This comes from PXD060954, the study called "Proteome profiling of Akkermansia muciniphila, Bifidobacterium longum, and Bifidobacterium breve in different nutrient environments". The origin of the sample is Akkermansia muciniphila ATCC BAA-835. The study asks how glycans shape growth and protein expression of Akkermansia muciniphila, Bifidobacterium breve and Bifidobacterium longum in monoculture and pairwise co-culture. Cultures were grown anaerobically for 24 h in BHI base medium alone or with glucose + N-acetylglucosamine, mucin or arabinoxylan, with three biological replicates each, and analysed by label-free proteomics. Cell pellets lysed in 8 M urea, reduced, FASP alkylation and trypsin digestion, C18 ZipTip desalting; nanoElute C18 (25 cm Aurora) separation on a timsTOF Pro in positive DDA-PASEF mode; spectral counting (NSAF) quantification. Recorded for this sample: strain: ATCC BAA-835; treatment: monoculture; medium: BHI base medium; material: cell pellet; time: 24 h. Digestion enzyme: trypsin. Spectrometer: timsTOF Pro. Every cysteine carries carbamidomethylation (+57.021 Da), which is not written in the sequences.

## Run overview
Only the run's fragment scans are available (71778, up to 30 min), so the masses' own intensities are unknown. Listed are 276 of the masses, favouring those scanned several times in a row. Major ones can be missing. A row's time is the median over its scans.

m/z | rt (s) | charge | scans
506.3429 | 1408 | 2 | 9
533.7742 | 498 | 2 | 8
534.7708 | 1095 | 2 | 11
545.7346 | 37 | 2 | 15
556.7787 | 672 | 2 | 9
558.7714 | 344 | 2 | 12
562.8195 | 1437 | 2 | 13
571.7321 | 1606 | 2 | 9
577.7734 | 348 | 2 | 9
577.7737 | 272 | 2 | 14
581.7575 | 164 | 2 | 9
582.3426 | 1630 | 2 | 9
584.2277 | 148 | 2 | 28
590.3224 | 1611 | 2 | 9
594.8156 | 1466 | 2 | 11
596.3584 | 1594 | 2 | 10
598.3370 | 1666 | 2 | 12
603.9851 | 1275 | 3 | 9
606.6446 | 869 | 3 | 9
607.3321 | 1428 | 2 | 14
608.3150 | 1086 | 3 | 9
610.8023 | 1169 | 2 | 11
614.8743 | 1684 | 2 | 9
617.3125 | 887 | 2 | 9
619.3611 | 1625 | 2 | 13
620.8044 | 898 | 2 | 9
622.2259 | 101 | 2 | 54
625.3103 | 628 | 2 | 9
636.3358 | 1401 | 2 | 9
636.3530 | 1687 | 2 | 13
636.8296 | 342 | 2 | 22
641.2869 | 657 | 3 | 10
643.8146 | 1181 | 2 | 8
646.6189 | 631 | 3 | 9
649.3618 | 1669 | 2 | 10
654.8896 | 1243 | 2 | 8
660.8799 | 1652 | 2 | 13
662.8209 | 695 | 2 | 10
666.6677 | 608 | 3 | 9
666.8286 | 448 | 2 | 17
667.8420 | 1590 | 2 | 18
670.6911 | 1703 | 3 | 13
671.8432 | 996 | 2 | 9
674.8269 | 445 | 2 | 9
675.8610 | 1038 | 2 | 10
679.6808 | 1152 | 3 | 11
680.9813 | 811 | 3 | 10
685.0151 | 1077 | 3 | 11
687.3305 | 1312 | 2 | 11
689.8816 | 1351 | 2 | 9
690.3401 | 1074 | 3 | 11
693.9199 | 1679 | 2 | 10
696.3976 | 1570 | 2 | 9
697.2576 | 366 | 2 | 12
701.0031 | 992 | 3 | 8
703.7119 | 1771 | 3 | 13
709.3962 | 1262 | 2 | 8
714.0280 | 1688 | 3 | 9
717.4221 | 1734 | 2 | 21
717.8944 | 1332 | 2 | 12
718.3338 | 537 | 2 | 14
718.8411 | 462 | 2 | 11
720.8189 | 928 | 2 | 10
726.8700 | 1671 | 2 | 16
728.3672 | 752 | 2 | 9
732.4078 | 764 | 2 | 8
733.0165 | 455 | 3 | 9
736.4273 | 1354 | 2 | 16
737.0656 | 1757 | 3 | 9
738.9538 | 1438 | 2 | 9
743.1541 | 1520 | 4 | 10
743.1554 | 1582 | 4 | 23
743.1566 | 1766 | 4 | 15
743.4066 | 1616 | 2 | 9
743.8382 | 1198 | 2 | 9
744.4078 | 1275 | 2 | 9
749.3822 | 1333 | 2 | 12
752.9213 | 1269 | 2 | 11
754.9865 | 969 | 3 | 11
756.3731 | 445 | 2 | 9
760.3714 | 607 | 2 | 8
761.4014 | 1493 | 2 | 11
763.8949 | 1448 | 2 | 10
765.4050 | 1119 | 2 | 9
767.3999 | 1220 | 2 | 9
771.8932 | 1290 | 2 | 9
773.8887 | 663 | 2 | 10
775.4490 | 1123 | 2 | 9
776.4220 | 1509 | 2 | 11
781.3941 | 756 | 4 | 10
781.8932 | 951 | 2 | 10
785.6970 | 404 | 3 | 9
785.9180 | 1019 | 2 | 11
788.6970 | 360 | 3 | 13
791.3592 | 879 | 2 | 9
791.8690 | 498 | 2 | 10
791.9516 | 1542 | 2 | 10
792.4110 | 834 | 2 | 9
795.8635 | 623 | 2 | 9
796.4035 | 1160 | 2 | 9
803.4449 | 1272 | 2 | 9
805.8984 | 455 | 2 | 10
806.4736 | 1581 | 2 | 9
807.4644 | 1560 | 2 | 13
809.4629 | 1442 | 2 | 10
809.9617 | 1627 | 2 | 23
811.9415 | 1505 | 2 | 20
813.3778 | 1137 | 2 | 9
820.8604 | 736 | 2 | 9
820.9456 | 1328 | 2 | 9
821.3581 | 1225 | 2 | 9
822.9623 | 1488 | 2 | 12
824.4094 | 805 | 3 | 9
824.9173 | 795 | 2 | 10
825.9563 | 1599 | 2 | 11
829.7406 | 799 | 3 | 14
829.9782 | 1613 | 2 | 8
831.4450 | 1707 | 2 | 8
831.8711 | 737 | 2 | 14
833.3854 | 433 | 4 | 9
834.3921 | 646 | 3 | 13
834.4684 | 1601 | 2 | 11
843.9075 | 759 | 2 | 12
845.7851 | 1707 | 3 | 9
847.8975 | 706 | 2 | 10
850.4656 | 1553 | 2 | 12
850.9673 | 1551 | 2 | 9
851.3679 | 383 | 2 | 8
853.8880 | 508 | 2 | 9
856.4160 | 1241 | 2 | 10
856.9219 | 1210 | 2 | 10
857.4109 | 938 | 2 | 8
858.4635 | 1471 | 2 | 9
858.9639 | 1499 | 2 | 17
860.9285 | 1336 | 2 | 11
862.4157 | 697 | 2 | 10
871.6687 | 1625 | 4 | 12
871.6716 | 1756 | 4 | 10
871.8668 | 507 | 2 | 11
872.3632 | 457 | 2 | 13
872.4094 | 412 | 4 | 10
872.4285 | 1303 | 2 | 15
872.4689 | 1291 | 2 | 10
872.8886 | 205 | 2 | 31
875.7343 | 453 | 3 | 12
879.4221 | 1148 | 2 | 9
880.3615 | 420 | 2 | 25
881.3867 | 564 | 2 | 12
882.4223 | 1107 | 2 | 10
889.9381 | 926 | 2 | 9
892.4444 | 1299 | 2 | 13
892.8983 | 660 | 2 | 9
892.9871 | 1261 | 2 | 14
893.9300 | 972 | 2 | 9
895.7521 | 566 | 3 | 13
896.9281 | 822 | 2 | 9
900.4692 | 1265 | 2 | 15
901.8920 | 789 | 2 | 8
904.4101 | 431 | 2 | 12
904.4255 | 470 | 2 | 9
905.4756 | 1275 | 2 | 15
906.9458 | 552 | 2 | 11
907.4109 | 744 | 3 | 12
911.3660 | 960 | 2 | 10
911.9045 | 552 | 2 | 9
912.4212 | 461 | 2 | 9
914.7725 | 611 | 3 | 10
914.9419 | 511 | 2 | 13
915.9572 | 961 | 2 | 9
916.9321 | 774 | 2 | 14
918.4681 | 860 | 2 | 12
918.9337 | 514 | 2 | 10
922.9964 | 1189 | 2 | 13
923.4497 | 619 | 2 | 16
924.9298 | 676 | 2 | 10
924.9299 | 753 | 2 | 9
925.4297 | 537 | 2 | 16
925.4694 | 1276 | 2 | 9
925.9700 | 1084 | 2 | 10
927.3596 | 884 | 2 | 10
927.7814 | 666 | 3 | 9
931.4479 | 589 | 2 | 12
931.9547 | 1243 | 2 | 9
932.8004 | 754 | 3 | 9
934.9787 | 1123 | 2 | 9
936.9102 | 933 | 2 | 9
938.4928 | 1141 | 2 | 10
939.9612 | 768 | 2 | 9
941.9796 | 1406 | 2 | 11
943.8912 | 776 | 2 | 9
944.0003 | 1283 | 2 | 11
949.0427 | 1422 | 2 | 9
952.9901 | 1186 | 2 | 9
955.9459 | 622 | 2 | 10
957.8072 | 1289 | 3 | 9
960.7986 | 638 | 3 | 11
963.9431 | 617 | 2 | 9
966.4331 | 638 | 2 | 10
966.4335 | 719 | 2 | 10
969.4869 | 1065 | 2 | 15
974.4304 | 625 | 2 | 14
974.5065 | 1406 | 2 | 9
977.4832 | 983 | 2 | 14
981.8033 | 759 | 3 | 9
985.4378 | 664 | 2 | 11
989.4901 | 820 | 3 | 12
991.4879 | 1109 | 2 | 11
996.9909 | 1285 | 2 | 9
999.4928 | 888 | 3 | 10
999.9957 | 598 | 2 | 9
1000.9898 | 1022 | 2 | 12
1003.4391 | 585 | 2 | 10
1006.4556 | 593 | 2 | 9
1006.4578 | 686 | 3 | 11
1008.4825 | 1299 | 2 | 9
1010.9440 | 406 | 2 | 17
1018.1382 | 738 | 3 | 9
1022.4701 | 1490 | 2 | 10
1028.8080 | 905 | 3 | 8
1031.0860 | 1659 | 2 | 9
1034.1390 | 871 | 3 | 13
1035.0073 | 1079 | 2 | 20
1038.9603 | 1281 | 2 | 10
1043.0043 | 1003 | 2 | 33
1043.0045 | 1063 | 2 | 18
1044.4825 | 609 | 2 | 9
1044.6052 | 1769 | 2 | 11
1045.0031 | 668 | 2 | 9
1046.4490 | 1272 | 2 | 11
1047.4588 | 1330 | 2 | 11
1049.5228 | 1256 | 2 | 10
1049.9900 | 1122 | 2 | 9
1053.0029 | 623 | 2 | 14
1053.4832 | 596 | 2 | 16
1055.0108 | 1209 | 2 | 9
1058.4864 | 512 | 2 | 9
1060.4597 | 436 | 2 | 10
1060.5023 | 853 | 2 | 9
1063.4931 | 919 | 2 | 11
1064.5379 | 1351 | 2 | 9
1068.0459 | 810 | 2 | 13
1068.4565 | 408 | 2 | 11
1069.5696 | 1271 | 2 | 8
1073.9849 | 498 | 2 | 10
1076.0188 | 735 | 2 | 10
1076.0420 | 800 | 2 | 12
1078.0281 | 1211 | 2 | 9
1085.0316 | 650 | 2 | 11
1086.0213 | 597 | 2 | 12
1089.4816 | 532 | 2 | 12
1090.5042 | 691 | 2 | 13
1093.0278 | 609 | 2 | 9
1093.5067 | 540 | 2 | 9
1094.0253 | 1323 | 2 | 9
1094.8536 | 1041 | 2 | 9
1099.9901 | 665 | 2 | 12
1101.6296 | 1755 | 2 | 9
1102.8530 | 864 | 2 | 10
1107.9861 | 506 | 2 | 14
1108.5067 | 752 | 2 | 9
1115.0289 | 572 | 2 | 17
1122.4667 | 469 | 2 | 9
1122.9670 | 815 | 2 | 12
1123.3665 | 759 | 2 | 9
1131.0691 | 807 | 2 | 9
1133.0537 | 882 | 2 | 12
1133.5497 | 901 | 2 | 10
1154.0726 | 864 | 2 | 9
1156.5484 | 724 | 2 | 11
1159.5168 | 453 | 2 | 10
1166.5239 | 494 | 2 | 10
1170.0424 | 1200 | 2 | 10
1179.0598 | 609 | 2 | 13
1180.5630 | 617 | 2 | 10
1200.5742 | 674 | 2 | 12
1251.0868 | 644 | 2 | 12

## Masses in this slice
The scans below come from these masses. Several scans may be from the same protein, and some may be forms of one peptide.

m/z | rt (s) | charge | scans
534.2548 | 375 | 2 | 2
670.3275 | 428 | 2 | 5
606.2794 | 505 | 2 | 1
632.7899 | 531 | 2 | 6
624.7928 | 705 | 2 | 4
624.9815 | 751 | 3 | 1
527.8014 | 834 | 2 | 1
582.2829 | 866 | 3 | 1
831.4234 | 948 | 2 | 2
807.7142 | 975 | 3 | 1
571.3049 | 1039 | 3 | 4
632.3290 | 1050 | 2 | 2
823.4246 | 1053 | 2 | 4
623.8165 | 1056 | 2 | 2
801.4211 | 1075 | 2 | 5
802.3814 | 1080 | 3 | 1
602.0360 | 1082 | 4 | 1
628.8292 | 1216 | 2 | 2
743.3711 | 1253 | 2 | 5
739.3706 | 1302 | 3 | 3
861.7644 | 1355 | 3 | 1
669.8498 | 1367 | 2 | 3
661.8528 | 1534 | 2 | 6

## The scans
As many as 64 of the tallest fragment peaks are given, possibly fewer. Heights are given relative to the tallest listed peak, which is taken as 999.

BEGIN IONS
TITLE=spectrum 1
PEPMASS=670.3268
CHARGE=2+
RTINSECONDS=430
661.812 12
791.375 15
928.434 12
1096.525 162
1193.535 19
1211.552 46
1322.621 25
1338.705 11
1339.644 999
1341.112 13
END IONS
Ion assignments: y7 791.375, y8 +H 928.434, y10 +PA 1096.525, y11 +D 1211.552, b11 1193.535, p-17^2 661.812, p 1339.644
Possible identities: {"KDPAHDEESALK": "90%"}

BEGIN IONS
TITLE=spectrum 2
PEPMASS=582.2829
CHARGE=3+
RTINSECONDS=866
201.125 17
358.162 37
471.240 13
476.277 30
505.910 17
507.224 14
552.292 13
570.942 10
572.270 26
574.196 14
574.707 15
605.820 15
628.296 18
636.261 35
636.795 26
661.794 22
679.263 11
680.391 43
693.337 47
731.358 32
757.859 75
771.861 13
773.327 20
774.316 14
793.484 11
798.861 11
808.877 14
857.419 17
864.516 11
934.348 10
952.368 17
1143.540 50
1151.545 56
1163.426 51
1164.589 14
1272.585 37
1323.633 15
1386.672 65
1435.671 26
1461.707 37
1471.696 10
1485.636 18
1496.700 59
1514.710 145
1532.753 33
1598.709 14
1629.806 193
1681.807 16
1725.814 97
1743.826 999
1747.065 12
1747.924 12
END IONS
Ion assignments: y4 552.292, y5 +K 680.391, y6 +L 793.484, y7 +A 864.516, y8^2 +S 476.277, y12 1461.707, y12^2 731.358, y13 +A 1532.753, y14 +P 1629.806, b9 952.368, b12^2 +LKE 661.794, b13 +I 1435.671, b14 +Y 1598.709, b9-18 934.348
Possible identities: {"DPAHDEESALKEIYK": "99%"}
Probably co-isolated: DLELEKELHEEACK (3+, m/z 581.61): b3 358.162, b4 471.240, y4 507.224, y5 636.261, b7 857.419, y9 1143.540, y10 1272.585, y12 1514.710

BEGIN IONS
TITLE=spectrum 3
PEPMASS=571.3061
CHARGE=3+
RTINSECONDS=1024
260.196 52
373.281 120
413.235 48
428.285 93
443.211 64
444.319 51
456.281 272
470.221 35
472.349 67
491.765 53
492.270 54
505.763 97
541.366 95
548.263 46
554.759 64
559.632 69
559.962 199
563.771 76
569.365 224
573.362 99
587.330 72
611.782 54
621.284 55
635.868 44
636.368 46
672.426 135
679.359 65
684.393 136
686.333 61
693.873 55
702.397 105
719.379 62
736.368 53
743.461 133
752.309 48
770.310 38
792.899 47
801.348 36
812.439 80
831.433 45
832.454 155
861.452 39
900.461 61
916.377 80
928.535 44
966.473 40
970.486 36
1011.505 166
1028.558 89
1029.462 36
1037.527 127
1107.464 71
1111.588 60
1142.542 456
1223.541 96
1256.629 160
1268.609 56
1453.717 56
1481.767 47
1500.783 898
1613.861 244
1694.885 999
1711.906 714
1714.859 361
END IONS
Ion assignments: y2 +IK 260.196, y3 +L 373.281, y4 +V 472.349, y6 +DD 702.397, y7 +E 831.433, y8 +S[Dehydrated] 900.461, y11 +IDQ 1256.629, b4 456.281, b5 +I 569.365, b6 +D 684.393, b7 +Q 812.439, b9^2 +S[Dehydrated]E 505.763, y9-17 1011.505, y10-17^2 563.771, y13-17 1453.717, b10-17^2 554.759, b11-17 1223.541, b11-18^2 611.782, a4 428.285, a5 541.366, p 1711.906, int. DVID 443.211
Possible identities: {"KIDVIDQS[Dehydrated]EDDVLIK": "85%", "another sequence or form": "15%"}

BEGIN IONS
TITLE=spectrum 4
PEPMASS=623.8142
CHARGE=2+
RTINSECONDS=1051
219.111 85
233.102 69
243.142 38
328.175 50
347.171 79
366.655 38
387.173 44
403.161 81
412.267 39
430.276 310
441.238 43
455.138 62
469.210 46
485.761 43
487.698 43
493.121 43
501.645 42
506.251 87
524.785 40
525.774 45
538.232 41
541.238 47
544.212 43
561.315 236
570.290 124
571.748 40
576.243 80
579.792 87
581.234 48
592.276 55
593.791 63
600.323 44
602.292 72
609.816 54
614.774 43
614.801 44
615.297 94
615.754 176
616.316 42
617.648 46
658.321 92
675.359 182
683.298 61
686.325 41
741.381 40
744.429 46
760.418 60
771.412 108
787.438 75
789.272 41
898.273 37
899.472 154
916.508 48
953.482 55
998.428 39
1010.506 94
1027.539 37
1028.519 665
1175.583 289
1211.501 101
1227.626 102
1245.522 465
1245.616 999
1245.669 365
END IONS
Ion assignments: -
Possible identities: not identified

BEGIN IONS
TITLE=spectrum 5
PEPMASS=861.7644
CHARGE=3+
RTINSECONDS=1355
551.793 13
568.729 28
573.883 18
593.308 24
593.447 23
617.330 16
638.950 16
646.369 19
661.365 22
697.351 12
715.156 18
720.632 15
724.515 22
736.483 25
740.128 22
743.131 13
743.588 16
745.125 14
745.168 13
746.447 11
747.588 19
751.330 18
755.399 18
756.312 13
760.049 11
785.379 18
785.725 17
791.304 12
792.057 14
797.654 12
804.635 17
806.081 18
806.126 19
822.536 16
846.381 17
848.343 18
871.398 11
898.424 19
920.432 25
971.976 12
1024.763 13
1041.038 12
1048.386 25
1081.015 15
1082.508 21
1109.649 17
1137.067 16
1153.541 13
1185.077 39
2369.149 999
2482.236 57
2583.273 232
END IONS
Ion assignments: y6 646.369, y17^2 971.976, y21 2369.149, y21^2 1185.077, y22 +L 2482.236, b21-18^2 1153.541, p 2583.273
Possible identities: {"TLPLSEDMTEEDLHNLVAVDTIK": "60%", "another sequence or form": "40%"}

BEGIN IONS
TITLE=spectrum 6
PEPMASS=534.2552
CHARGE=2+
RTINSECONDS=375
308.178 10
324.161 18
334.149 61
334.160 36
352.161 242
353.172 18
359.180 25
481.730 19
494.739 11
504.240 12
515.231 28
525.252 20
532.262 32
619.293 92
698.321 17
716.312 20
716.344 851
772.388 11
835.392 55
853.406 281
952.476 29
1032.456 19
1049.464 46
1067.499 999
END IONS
Ion assignments: y4 532.262, y5 +S 619.293, y6 +P 716.344, y7 +H 853.406, y8 +V 952.476, b3 +DVH 352.161, y4-17 515.231, y7-18 835.392, b3-18 334.149, p-18^2 525.252, p 1067.499
Possible identities: {"DVHPSHYGR": "99%"}

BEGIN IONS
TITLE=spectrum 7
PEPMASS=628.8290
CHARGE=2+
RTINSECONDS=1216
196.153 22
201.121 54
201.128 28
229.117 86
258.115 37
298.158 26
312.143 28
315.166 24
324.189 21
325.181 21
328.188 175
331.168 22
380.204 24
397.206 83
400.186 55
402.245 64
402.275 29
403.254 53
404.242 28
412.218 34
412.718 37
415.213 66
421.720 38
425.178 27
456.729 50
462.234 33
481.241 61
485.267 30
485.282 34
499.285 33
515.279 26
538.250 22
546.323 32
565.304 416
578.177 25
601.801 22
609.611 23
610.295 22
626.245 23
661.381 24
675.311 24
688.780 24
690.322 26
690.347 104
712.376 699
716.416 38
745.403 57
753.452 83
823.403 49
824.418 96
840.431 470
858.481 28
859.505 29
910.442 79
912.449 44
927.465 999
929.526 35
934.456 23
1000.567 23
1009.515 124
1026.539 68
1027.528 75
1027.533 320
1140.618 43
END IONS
Ion assignments: y3 +NIR 402.245, y4 +Y 565.304, y5 +F 712.376, y6 +Q 840.431, y7 +S 927.465, y8 +V 1026.539, b2 +DI 229.117, b3 +V 328.188, b4 +S 415.213, b6 +QF 690.347, y6-17 823.403, y7-17 910.442, y8-17 1009.515, b4-18 397.206, a2 201.121, int. VSQ 315.166, int. FYN 425.178, int. VSQF 462.234
Possible identities: {"DIVSQFYNIR with an M+2 precursor": "99%"}

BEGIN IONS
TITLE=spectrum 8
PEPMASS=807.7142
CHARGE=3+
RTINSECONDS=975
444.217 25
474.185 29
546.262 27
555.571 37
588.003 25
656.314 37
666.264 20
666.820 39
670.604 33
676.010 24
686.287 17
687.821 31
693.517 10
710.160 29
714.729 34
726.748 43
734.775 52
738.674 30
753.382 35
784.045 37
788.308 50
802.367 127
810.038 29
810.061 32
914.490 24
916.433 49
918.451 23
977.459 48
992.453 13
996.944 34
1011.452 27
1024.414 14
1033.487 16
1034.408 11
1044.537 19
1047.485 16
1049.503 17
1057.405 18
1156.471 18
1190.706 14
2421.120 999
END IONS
Ion assignments: y8 992.453, y9^2 +V 546.262, y12^2 +PAD 687.821, b4 444.217, b9 1047.485, p 2421.120
Possible identities: {"EKGEFIEVDPADVHYM[Oxidation]DVSPK": "60%", "another sequence or form": "40%"}

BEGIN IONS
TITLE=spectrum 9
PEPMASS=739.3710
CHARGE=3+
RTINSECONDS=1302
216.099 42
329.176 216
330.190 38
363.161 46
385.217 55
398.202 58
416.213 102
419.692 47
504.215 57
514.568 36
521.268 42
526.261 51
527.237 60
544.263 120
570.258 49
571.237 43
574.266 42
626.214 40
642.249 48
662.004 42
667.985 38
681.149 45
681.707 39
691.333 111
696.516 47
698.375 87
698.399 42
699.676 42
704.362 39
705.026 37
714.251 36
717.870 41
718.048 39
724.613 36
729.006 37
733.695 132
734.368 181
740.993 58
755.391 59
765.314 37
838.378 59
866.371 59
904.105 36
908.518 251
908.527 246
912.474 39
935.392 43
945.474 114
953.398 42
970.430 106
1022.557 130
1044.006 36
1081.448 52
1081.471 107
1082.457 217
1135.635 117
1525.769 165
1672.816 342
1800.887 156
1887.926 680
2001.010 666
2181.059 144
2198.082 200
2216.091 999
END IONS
Ion assignments: y3 +THK 385.217, y6 +AEL 698.375, y8 +PL 908.518, y9 +N 1022.557, y10 +I 1135.635, y13 +M[Oxidation]DQ 1525.769, y14 +F 1672.816, y15 +Q 1800.887, y16 +S 1887.926, y17 +L 2001.010, b2 +SQ 216.099, b3 +L 329.176, b4 +S 416.213, b5 +Q 544.263, b6 +F 691.333, b7 +M[Oxidation] 838.378, b8 +D 953.398, b9 +Q 1081.471, b4-18 398.202, b5-18 526.261, b5-17 527.237, b8-18 935.392, p-17^3 733.695, p 2216.091
Possible identities: {"SQLSQFM[Oxidation]DQINPLAELTHK": "99%"}

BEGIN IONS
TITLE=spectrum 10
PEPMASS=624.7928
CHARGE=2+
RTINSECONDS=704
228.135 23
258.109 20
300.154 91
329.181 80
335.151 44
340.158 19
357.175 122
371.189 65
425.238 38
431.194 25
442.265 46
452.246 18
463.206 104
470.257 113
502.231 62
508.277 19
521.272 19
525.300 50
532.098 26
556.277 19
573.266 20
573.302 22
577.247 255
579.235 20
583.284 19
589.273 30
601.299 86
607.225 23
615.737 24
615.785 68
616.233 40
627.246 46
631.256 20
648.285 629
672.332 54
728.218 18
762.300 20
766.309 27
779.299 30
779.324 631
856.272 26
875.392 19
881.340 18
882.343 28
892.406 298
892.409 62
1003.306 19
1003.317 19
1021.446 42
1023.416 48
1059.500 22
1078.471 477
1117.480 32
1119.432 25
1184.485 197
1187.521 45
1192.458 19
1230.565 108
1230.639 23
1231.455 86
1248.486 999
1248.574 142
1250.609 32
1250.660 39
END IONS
Ion assignments: y2 +CR 335.151, y3 +Q 463.206, y4 +N 577.247, y5 +A 648.285, y6 +M 779.324, y7 +L 892.409, y8 +E 1021.446, y9 +G 1078.471, y10^2 +V 589.273, b3 +AVG 228.135, b4 +E 357.175, b5 +L 470.257, b6 +M 601.299, b7 +A 672.332, y5-17 631.256, y6-17 762.300, b5-18 452.246, b6-18 583.284, a4 329.181, a5 442.265, a6 573.302, p-18^2 615.785, p 1248.574, int. GEL 300.154, int. GELM 431.194
Possible identities: {"AVGELMANQCR": "99%"}

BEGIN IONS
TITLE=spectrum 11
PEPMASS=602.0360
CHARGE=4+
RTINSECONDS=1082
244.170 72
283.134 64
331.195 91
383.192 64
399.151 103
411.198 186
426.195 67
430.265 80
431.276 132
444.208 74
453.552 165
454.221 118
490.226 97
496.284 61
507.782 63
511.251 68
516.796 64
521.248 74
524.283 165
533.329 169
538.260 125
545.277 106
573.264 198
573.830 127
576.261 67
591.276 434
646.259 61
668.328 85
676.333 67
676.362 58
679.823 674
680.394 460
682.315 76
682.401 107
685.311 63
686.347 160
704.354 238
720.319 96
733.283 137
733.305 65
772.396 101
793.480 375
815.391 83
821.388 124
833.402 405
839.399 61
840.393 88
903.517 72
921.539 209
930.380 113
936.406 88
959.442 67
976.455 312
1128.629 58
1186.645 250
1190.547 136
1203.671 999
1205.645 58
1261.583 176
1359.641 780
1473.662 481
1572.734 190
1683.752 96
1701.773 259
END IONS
Ion assignments: y3 +SPK 331.195, y4 +V 430.265, y6 +MD 676.333, y7 +Y 839.399, y8 +H 976.455, y9^2 +V 538.260, y10 +D 1190.547, y11 +A 1261.583, y12^2 +P 679.823, y12^3 453.552, y13 +D 1473.662, y14 +V 1572.734, y15 +E 1701.773, b4 444.208, b5 +F 591.276, b6 +I 704.354, b7 +E 833.402, y7-18 821.388, y7-18^2 411.198, y15-18 1683.752, b4-18 426.195, b5-18 573.264, b6-18 686.347, b7-18 815.391, a6 676.362, int. VDPA 383.192, int. DPAD 399.151
Possible identities: {"EKGEFIEVDPADVHYMDVSPK": "99%"}
Probably co-isolated: GPQQIFTATLK (2+, m/z 602.34): b5 524.283, y5 533.329, y6 680.394, b7 772.396, y7 793.480, y8 921.539

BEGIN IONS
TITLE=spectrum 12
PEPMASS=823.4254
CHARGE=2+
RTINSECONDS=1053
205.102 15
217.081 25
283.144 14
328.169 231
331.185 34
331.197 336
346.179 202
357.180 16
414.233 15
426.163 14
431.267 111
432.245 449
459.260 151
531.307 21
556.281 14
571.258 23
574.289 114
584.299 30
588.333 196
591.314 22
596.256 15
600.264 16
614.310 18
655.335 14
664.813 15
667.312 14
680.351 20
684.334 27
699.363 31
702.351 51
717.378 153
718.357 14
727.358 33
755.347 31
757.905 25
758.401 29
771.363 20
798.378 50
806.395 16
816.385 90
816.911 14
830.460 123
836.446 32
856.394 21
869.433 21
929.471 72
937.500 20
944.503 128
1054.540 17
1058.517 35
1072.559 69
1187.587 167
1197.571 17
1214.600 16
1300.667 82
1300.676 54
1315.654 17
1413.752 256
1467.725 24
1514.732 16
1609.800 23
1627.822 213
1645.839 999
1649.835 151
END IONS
Ion assignments: y3 +PSK 331.197, y4 +T 432.245, y5 +V 531.307, y6 +G 588.333, y7 +E 717.378, y8 +I 830.460, y9 +N 944.503, y10 +Q 1072.559, y11 +D 1187.587, y12 +I 1300.676, y13 +L 1413.752, y14^2 +T 757.905, b3 +MTL 346.179, b4 +I 459.260, b5 +D 574.289, b6 +Q 702.351, b7 +N 816.385, b8 +I 929.471, b9 +E 1058.517, b11 +GV 1214.600, b12 +T 1315.654, y4-18 414.233, y7-18 699.363, b3-18 328.169, b5-18 556.281, b6-18 684.334, b7-18 798.378, b11-17 1197.571, a2 205.102, a4 431.267, p 1645.839, y14^2 isotope 758.401
Possible identities: {"MTLIDQNIEGVTPSK": "99%"}

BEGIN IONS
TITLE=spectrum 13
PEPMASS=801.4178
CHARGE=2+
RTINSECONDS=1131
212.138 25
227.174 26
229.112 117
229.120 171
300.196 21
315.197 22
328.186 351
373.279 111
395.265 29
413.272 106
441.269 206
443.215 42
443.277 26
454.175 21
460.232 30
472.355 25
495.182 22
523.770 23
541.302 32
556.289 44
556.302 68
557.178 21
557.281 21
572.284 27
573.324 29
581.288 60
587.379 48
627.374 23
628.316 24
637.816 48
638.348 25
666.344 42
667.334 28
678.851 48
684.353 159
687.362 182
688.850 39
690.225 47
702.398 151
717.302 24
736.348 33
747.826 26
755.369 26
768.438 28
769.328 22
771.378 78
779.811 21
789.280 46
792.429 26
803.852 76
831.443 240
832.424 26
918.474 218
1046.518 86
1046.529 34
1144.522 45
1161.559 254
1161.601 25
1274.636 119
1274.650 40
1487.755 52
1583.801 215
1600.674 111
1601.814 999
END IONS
Relative to scan 3, the neutral mass is about 110.08 Da lighter. Recurring here: scan 3's y3, y4, y6 and y7.
Ion assignments: y3 +LIK 373.279, y4 +V 472.355, y5 +D 587.379, y6 +D 702.398, y7 +E 831.443, y8 +S 918.474, y9 +Q 1046.529, y9^2 523.770, y10 +D 1161.559, y10^2 581.288, y11 +I 1274.650, y11^2 637.816, y12^2 +V 687.362, b2 +ID 229.120, b3 +V 328.186, b4 +I 441.269, b5 +D 556.302, b6 +Q 684.353, b7 +S 771.378, y10-17 1144.522, y10-18^2 572.284, y12-17^2 678.851, y13-17^2 736.348, b6-18 666.344, b6-17 667.334, a3 300.196, a4 413.272, p 1601.814, int. LI 227.174, int. DVID 443.215
Possible identities: {"IDVIDQSEDDVLIK": "99%"}

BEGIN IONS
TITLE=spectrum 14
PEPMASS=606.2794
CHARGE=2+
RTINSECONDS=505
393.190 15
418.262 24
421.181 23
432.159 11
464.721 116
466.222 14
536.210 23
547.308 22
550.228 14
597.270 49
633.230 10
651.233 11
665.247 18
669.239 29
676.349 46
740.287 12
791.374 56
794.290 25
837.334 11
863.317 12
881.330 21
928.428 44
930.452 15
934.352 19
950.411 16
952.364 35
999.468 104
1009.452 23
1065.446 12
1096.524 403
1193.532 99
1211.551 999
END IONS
Against scan 1, the neutral mass is about 128.09 Da lighter. The peaks in common include that scan's y7, y8 and y10. Shifted by that mass: scan 1's b11 to 1065.446 (b10 here).
Ion assignments: y4 418.262, y5 +E 547.308, y6 +E 676.349, y7 +D 791.374, y8 +H 928.428, y8^2 464.721, y9 +A 999.468, y10 +P 1096.524, b4 421.181, b5 +D 536.210, b6 +E 665.247, b7 +E 794.290, b8 +S 881.330, b9 +A 952.364, b10 +L 1065.446, b8-18 863.317, b8-18^2 432.159, b9-18 934.352, p-18^2 597.270, p 1211.551, int. PAHDE 550.228
Possible identities: {"DPAHDEESALK": "99%"}

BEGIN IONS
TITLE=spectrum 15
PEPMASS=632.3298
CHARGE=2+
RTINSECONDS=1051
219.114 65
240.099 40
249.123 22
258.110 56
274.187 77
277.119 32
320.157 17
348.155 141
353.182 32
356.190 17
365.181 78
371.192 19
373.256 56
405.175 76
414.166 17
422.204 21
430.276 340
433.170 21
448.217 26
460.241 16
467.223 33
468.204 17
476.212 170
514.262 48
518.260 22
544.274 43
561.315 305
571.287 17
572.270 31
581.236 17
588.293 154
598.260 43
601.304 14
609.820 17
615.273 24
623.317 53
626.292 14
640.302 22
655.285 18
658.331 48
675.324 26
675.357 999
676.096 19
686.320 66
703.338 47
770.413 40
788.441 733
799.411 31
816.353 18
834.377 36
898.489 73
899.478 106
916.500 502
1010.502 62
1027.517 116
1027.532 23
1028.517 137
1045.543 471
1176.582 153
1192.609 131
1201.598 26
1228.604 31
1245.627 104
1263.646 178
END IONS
Ion assignments: y2 +VR 274.187, y3 +V 373.256, y4 +G 430.276, y5 +M 561.315, y6 +N 675.357, y7 +L 788.441, y8 +Q 916.500, y9 +E 1045.543, y10 +F 1192.609, b2 +AF 219.114, b3 +E 348.155, b4 +Q 476.212, b6 +LN 703.338, b7 +M 834.377, y6-17 658.331, y8-17 899.478, y9-18 1027.532, y9-17 1028.517, y10-17^2 588.293, b5-18 571.287, b5-17 572.270, a3 320.157, a4 448.217, p-18^2 623.317, p 1263.646, int. EQ-18 240.099, int. FE-28 249.123, int. EQ 258.110, int. FE 277.119, int. EQL-18 353.182, int. QLN 356.190, int. EQL 371.192, int. FEQ 405.175, int. FEQL 518.260
Possible identities: {"AFEQLNMGVVR": "99%"}

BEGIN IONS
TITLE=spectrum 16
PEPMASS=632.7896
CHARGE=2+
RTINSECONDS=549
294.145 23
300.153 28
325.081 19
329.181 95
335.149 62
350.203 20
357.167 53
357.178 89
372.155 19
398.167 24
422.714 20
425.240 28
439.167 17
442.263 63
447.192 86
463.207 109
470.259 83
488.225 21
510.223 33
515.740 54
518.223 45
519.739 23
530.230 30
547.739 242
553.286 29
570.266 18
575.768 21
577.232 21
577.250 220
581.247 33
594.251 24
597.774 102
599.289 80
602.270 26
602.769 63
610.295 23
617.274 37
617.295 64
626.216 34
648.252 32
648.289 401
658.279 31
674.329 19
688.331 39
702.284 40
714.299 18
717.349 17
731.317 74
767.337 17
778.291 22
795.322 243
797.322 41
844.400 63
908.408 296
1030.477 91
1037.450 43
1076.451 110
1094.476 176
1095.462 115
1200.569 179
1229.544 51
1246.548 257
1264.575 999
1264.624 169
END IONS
Compared with scan 10, the neutral mass is about 15.99 Da heavier. Shared peaks include scan 10's b4, b5, y2, y3, y4 and y5. Shifted by that mass: scan 10's b6 to 617.295, b7 to 688.331, y6 to 795.322, y7 to 908.408, y8 to 1037.450.
Ion assignments: y2 +CR 335.149, y3 +Q 463.207, y4 +N 577.250, y5 +A 648.289, y6 +M[Oxidation] 795.322, y6^2 398.167, y7 +L 908.408, y8 +E 1037.450, y9 +G 1094.476, y9^2 547.739, b4 357.178, b5 +L 470.259, b6 +M[Oxidation] 617.295, b7 +A 688.331, y6-17 778.291, y8-18^2 510.223, y9-64 1030.477, y9-18 1076.451, y9-64^2 515.740, b6-18 599.289, a4 329.181, a5 442.263, p 1264.575, int. GEL 300.153, int. GELM[Oxidation] 447.192
Possible identities: {"AVGELM[Oxidation]ANQCR": "99%"}

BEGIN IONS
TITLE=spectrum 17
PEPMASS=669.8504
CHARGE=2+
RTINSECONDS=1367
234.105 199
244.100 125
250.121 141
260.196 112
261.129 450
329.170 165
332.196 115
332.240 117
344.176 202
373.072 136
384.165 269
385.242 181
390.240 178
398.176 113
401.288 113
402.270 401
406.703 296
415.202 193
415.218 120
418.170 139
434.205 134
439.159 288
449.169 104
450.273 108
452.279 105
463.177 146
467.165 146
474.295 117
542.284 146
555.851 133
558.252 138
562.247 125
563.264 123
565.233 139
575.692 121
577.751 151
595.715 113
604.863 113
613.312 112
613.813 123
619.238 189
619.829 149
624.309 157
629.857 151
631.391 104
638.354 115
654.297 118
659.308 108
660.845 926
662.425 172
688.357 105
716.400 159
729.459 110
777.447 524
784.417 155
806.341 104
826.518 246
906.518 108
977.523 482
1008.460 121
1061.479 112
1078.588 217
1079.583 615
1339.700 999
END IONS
Ion assignments: y2 +LK 260.196, y4 +AA 402.270, y6 +FL 662.425, y7 +D 777.447, y9 +AE 977.523, y10 +T 1078.588, y11^2 +M[Oxidation] 613.312, b2 +LM[Oxidation] 261.129, b5 +TAE 562.247, b9 1008.460, y4-17 385.242, b4-18 415.202, b7-18 806.341, b10-18 1061.479, p-18^2 660.845, int. FLA 332.196, int. M[Oxidation]TAE 449.169, int. AEDF 463.177, y11^2 isotope 613.813
Possible identities: {"LM[Oxidation]TAEDFLAALK": "99%"}

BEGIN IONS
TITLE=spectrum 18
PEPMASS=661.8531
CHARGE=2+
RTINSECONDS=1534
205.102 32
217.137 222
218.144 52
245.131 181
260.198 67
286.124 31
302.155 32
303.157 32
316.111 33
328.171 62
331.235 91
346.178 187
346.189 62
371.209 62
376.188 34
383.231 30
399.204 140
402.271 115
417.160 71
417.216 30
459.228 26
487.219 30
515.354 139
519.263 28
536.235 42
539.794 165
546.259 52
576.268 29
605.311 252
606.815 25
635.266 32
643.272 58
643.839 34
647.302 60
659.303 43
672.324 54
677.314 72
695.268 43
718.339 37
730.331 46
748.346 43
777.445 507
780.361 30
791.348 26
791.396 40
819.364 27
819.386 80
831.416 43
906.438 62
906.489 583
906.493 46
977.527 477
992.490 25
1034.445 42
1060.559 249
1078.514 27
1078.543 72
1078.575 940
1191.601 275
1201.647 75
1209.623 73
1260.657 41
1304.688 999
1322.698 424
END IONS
Compared with scan 17, the neutral mass is about 15.99 Da lighter. The peaks in common include scan 17's y2, y4, y7, y9 and y10. Moved by the same mass, divided by the ion's charge: scan 17's b2 to 245.131, b5 to 546.259, y11^2 to 605.311.
Ion assignments: y2 +LK 260.198, y3 +A 331.235, y4 +A 402.271, y5 +L 515.354, y7 +DF 777.445, y8 +E 906.493, y9 +A 977.527, y10 +T 1078.575, y10^2 539.794, y11 +M 1209.623, y11^2 605.311, b2 +LM 245.131, b3 +T 346.178, b4 +A 417.216, b5 +E 546.259, b9 992.490, y10-18 1060.559, y11-18 1191.601, b3-18 328.171, b4-18 399.204, b6-18 643.272, a2 217.137, p 1322.698, int. AED 316.111, int. DFL 376.188, int. TAED 417.160
Possible identities: {"LMTAEDFLAALK": "99%"}

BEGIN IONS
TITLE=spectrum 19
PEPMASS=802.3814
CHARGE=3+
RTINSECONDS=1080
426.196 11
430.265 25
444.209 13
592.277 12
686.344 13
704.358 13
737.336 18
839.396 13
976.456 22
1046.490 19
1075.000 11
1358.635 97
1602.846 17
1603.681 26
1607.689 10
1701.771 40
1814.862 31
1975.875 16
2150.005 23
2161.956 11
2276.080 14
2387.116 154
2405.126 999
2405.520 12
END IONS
The same neutral mass as scan 11, at another charge and at about the same time. Shared peaks include scan 11's b4, b6, y4, y7, y8 and y15.
Ion assignments: y4 430.265, y7 +YMD 839.396, y8 +H 976.456, y12 1358.635, y13^2 +D 737.336, y15 +EV 1701.771, y16 +I 1814.862, y20 2276.080, b4 444.209, b6 +FI 704.358, b17 1975.875, b19 +VS 2161.956, b4-18 426.196, b6-18 686.344, p 2405.126
Possible identities: {"EKGEFIEVDPADVHYMDVSPK": "99%"}

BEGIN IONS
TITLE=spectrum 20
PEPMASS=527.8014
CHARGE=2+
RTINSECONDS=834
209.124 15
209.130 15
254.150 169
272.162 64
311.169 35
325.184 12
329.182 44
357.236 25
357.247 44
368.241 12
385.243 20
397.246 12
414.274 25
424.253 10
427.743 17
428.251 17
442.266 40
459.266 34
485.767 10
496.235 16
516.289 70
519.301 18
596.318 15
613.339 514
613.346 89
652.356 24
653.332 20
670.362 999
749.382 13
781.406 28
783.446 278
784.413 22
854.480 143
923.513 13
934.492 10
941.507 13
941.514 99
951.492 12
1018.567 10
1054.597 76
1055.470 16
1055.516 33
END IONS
Ion assignments: y4 459.266, y5 +G 516.289, y6 +P 613.339, y7 +G 670.362, y8 +L 783.446, y9 +A 854.480, y9^2 427.743, y10 +S 941.514, b3 +LSA 272.162, b4 +L 385.243, b5 +G 442.266, y6-17 596.318, y7-17 653.332, y10-18 923.513, b3-18 254.150, b5-18 424.253, a4 357.247, p 1054.597, int. LGPG 325.184, int. SALG 329.182
Possible identities: {"LSALGPGGLNR": "99%"}

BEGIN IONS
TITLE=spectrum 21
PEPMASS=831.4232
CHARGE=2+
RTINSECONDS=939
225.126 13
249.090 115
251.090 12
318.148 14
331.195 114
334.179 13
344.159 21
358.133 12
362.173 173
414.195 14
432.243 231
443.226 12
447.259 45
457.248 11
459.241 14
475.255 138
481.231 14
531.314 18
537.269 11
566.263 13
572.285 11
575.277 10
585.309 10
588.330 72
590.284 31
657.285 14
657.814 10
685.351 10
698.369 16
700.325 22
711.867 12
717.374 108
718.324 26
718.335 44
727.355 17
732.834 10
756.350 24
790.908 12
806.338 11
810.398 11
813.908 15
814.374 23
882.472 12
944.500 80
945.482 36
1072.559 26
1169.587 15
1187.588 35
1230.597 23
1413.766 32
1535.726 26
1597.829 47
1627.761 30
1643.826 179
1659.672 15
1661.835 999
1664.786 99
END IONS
Against scan 12, the neutral mass is about 16.00 Da heavier. Shared peaks include that scan's y4, y5, y6, y7, y9, y10, y11 and y13. Moved by the same mass: that scan's b3 to 362.173, b4 to 475.255, b5 to 590.284, b6 to 718.335, b8 to 945.482.
Ion assignments: y3 +PSK 331.195, y4 +T 432.243, y5 +V 531.314, y6 +G 588.330, y7 +E 717.374, y9 +NI 944.500, y10 +Q 1072.559, y11 +D 1187.588, y13 +LI 1413.766, b2 +M[Oxidation]T 249.090, b3 +L 362.173, b4 +I 475.255, b5 +D 590.284, b6 +Q 718.335, b8 +NI 945.482, b11 +EGV 1230.597, y11-18 1169.587, y13-18^2 698.369, b3-18 344.159, b4-18 457.248, b6-18 700.325, b7-18 814.374, a3 334.179, a4 447.259, p 1661.835, int. DQN 358.133, int. NIEG 414.195
Possible identities: {"M[Oxidation]TLIDQNIEGVTPSK": "99%"}

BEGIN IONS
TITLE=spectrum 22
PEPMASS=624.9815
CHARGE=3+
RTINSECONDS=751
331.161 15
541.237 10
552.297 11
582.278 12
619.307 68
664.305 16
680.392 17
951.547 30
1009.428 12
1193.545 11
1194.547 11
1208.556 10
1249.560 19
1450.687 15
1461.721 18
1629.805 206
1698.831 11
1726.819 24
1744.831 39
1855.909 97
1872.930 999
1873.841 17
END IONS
Relative to scan 2, this peptide measures about 128.10 Da heavier. The peaks in common include scan 2's y4, y5, y12 and y14. Moved by the same mass: scan 2's b14 to 1726.819 (b15 here).
Ion assignments: y4 552.297, y5 +K 680.392, y8 +SAL 951.547, y12 1461.721, y14 +PA 1629.805, y15 +D 1744.831, y15^3 582.278, b6 664.305, b9 +EES 1009.428, b11 +AL 1193.545, b13 +KE 1450.687, b15 +IY 1726.819, a15 1698.831, p-17^3 619.307, p 1872.930, b11 isotope 1194.547
Possible identities: {"KDPAHDEESALKEIYK": "99%"}

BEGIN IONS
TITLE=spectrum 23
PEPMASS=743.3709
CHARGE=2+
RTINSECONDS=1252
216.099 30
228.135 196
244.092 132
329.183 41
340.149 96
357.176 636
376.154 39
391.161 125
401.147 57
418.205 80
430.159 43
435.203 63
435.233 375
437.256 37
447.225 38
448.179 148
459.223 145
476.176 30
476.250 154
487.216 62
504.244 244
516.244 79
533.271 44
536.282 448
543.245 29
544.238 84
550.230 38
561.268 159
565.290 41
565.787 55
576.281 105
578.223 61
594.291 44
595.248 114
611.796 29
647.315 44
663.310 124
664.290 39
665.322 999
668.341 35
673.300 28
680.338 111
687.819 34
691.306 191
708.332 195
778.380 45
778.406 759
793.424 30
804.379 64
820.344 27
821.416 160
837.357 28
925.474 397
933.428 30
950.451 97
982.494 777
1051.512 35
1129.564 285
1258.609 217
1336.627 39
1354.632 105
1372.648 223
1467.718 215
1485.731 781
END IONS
Ion assignments: y3 +PYR 435.233, y4 +T 536.282, y5 +E 665.322, y6 +I 778.406, y7 +F 925.474, y8 +G 982.494, y9 +F 1129.564, y9^2 565.290, y10 +E 1258.609, y11 +N 1372.648, b2 +IN 228.135, b3 +E 357.176, b4 +F 504.244, b5 +G 561.268, b6 +F 708.332, b7 +I 821.416, b8 +E 950.451, b9 +T 1051.512, y3-17 418.205, y5-18 647.315, y11-18 1354.632, b3-17 340.149, b4-17 487.216, b5-17 544.238, b6-17 691.306, b8-17 933.428, a3 329.183, a4 476.250, a5 533.271, a6 680.338, a7 793.424, p 1485.731, int. NE-28 216.099, int. NE 244.092, int. NEF 391.161, int. GFIE 447.225, int. NEFG 448.179, y9^2 isotope 565.787
Possible identities: {"INEFGFIETPYR": "99%"}

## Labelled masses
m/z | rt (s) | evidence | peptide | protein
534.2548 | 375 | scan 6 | DVHPSHYGR | rpoB
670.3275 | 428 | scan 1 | KDPAHDEESALK | rpoB
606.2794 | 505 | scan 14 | DPAHDEESALK | rpoB
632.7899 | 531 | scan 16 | AVGELM[Oxidation]ANQCR | rpoB
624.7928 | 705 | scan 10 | AVGELMANQCR | rpoB
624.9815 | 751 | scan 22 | KDPAHDEESALKEIYK | rpoB
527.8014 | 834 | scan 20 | LSALGPGGLNR | rpoB
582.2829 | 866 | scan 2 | DPAHDEESALKEIYK | rpoB
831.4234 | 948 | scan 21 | M[Oxidation]TLIDQNIEGVTPSK | rpoB
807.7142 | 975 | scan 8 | EKGEFIEVDPADVHYM[Oxidation]DVSPK (uncertain) | rpoB, if the peptide is right
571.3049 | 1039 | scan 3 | KIDVIDQS[Dehydrated]EDDVLIK | rpoB
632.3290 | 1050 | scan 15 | AFEQLNMGVVR | rpoB
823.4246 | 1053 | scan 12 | MTLIDQNIEGVTPSK | rpoB
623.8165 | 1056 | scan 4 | no label | -
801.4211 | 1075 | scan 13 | IDVIDQSEDDVLIK | rpoB
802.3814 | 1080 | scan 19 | EKGEFIEVDPADVHYMDVSPK | rpoB
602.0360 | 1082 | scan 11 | EKGEFIEVDPADVHYMDVSPK | rpoB
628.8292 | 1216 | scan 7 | DIVSQFYNIR with an M+2 precursor | rpoB
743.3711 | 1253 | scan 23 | INEFGFIETPYR | rpoB
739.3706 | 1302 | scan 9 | SQLSQFM[Oxidation]DQINPLAELTHK | rpoB
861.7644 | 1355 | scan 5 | TLPLSEDMTEEDLHNLVAVDTIK (uncertain) | rpoB, if the peptide is right
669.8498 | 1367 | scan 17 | LM[Oxidation]TAEDFLAALK | rpoB
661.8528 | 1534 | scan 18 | LMTAEDFLAALK | rpoB

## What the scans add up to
- Scans 1, 2, 3, 6, 7, 9, 10, 11, 12, 13, 14, 15, 16, 17, 18, 19, 20, 21, 22 and 23: 16 peptides of DNA-directed RNA polymerase subunit beta (rpoB, B2UQY2). These scans cover residues 207-216, 248-258, 267-281, 285-300, 351-362, 387-397, 411-425, 443-461, 464-474, 483-491, 515-526 and 572-592 of its 1312 residues. Scans 5 and 8 may belong here too.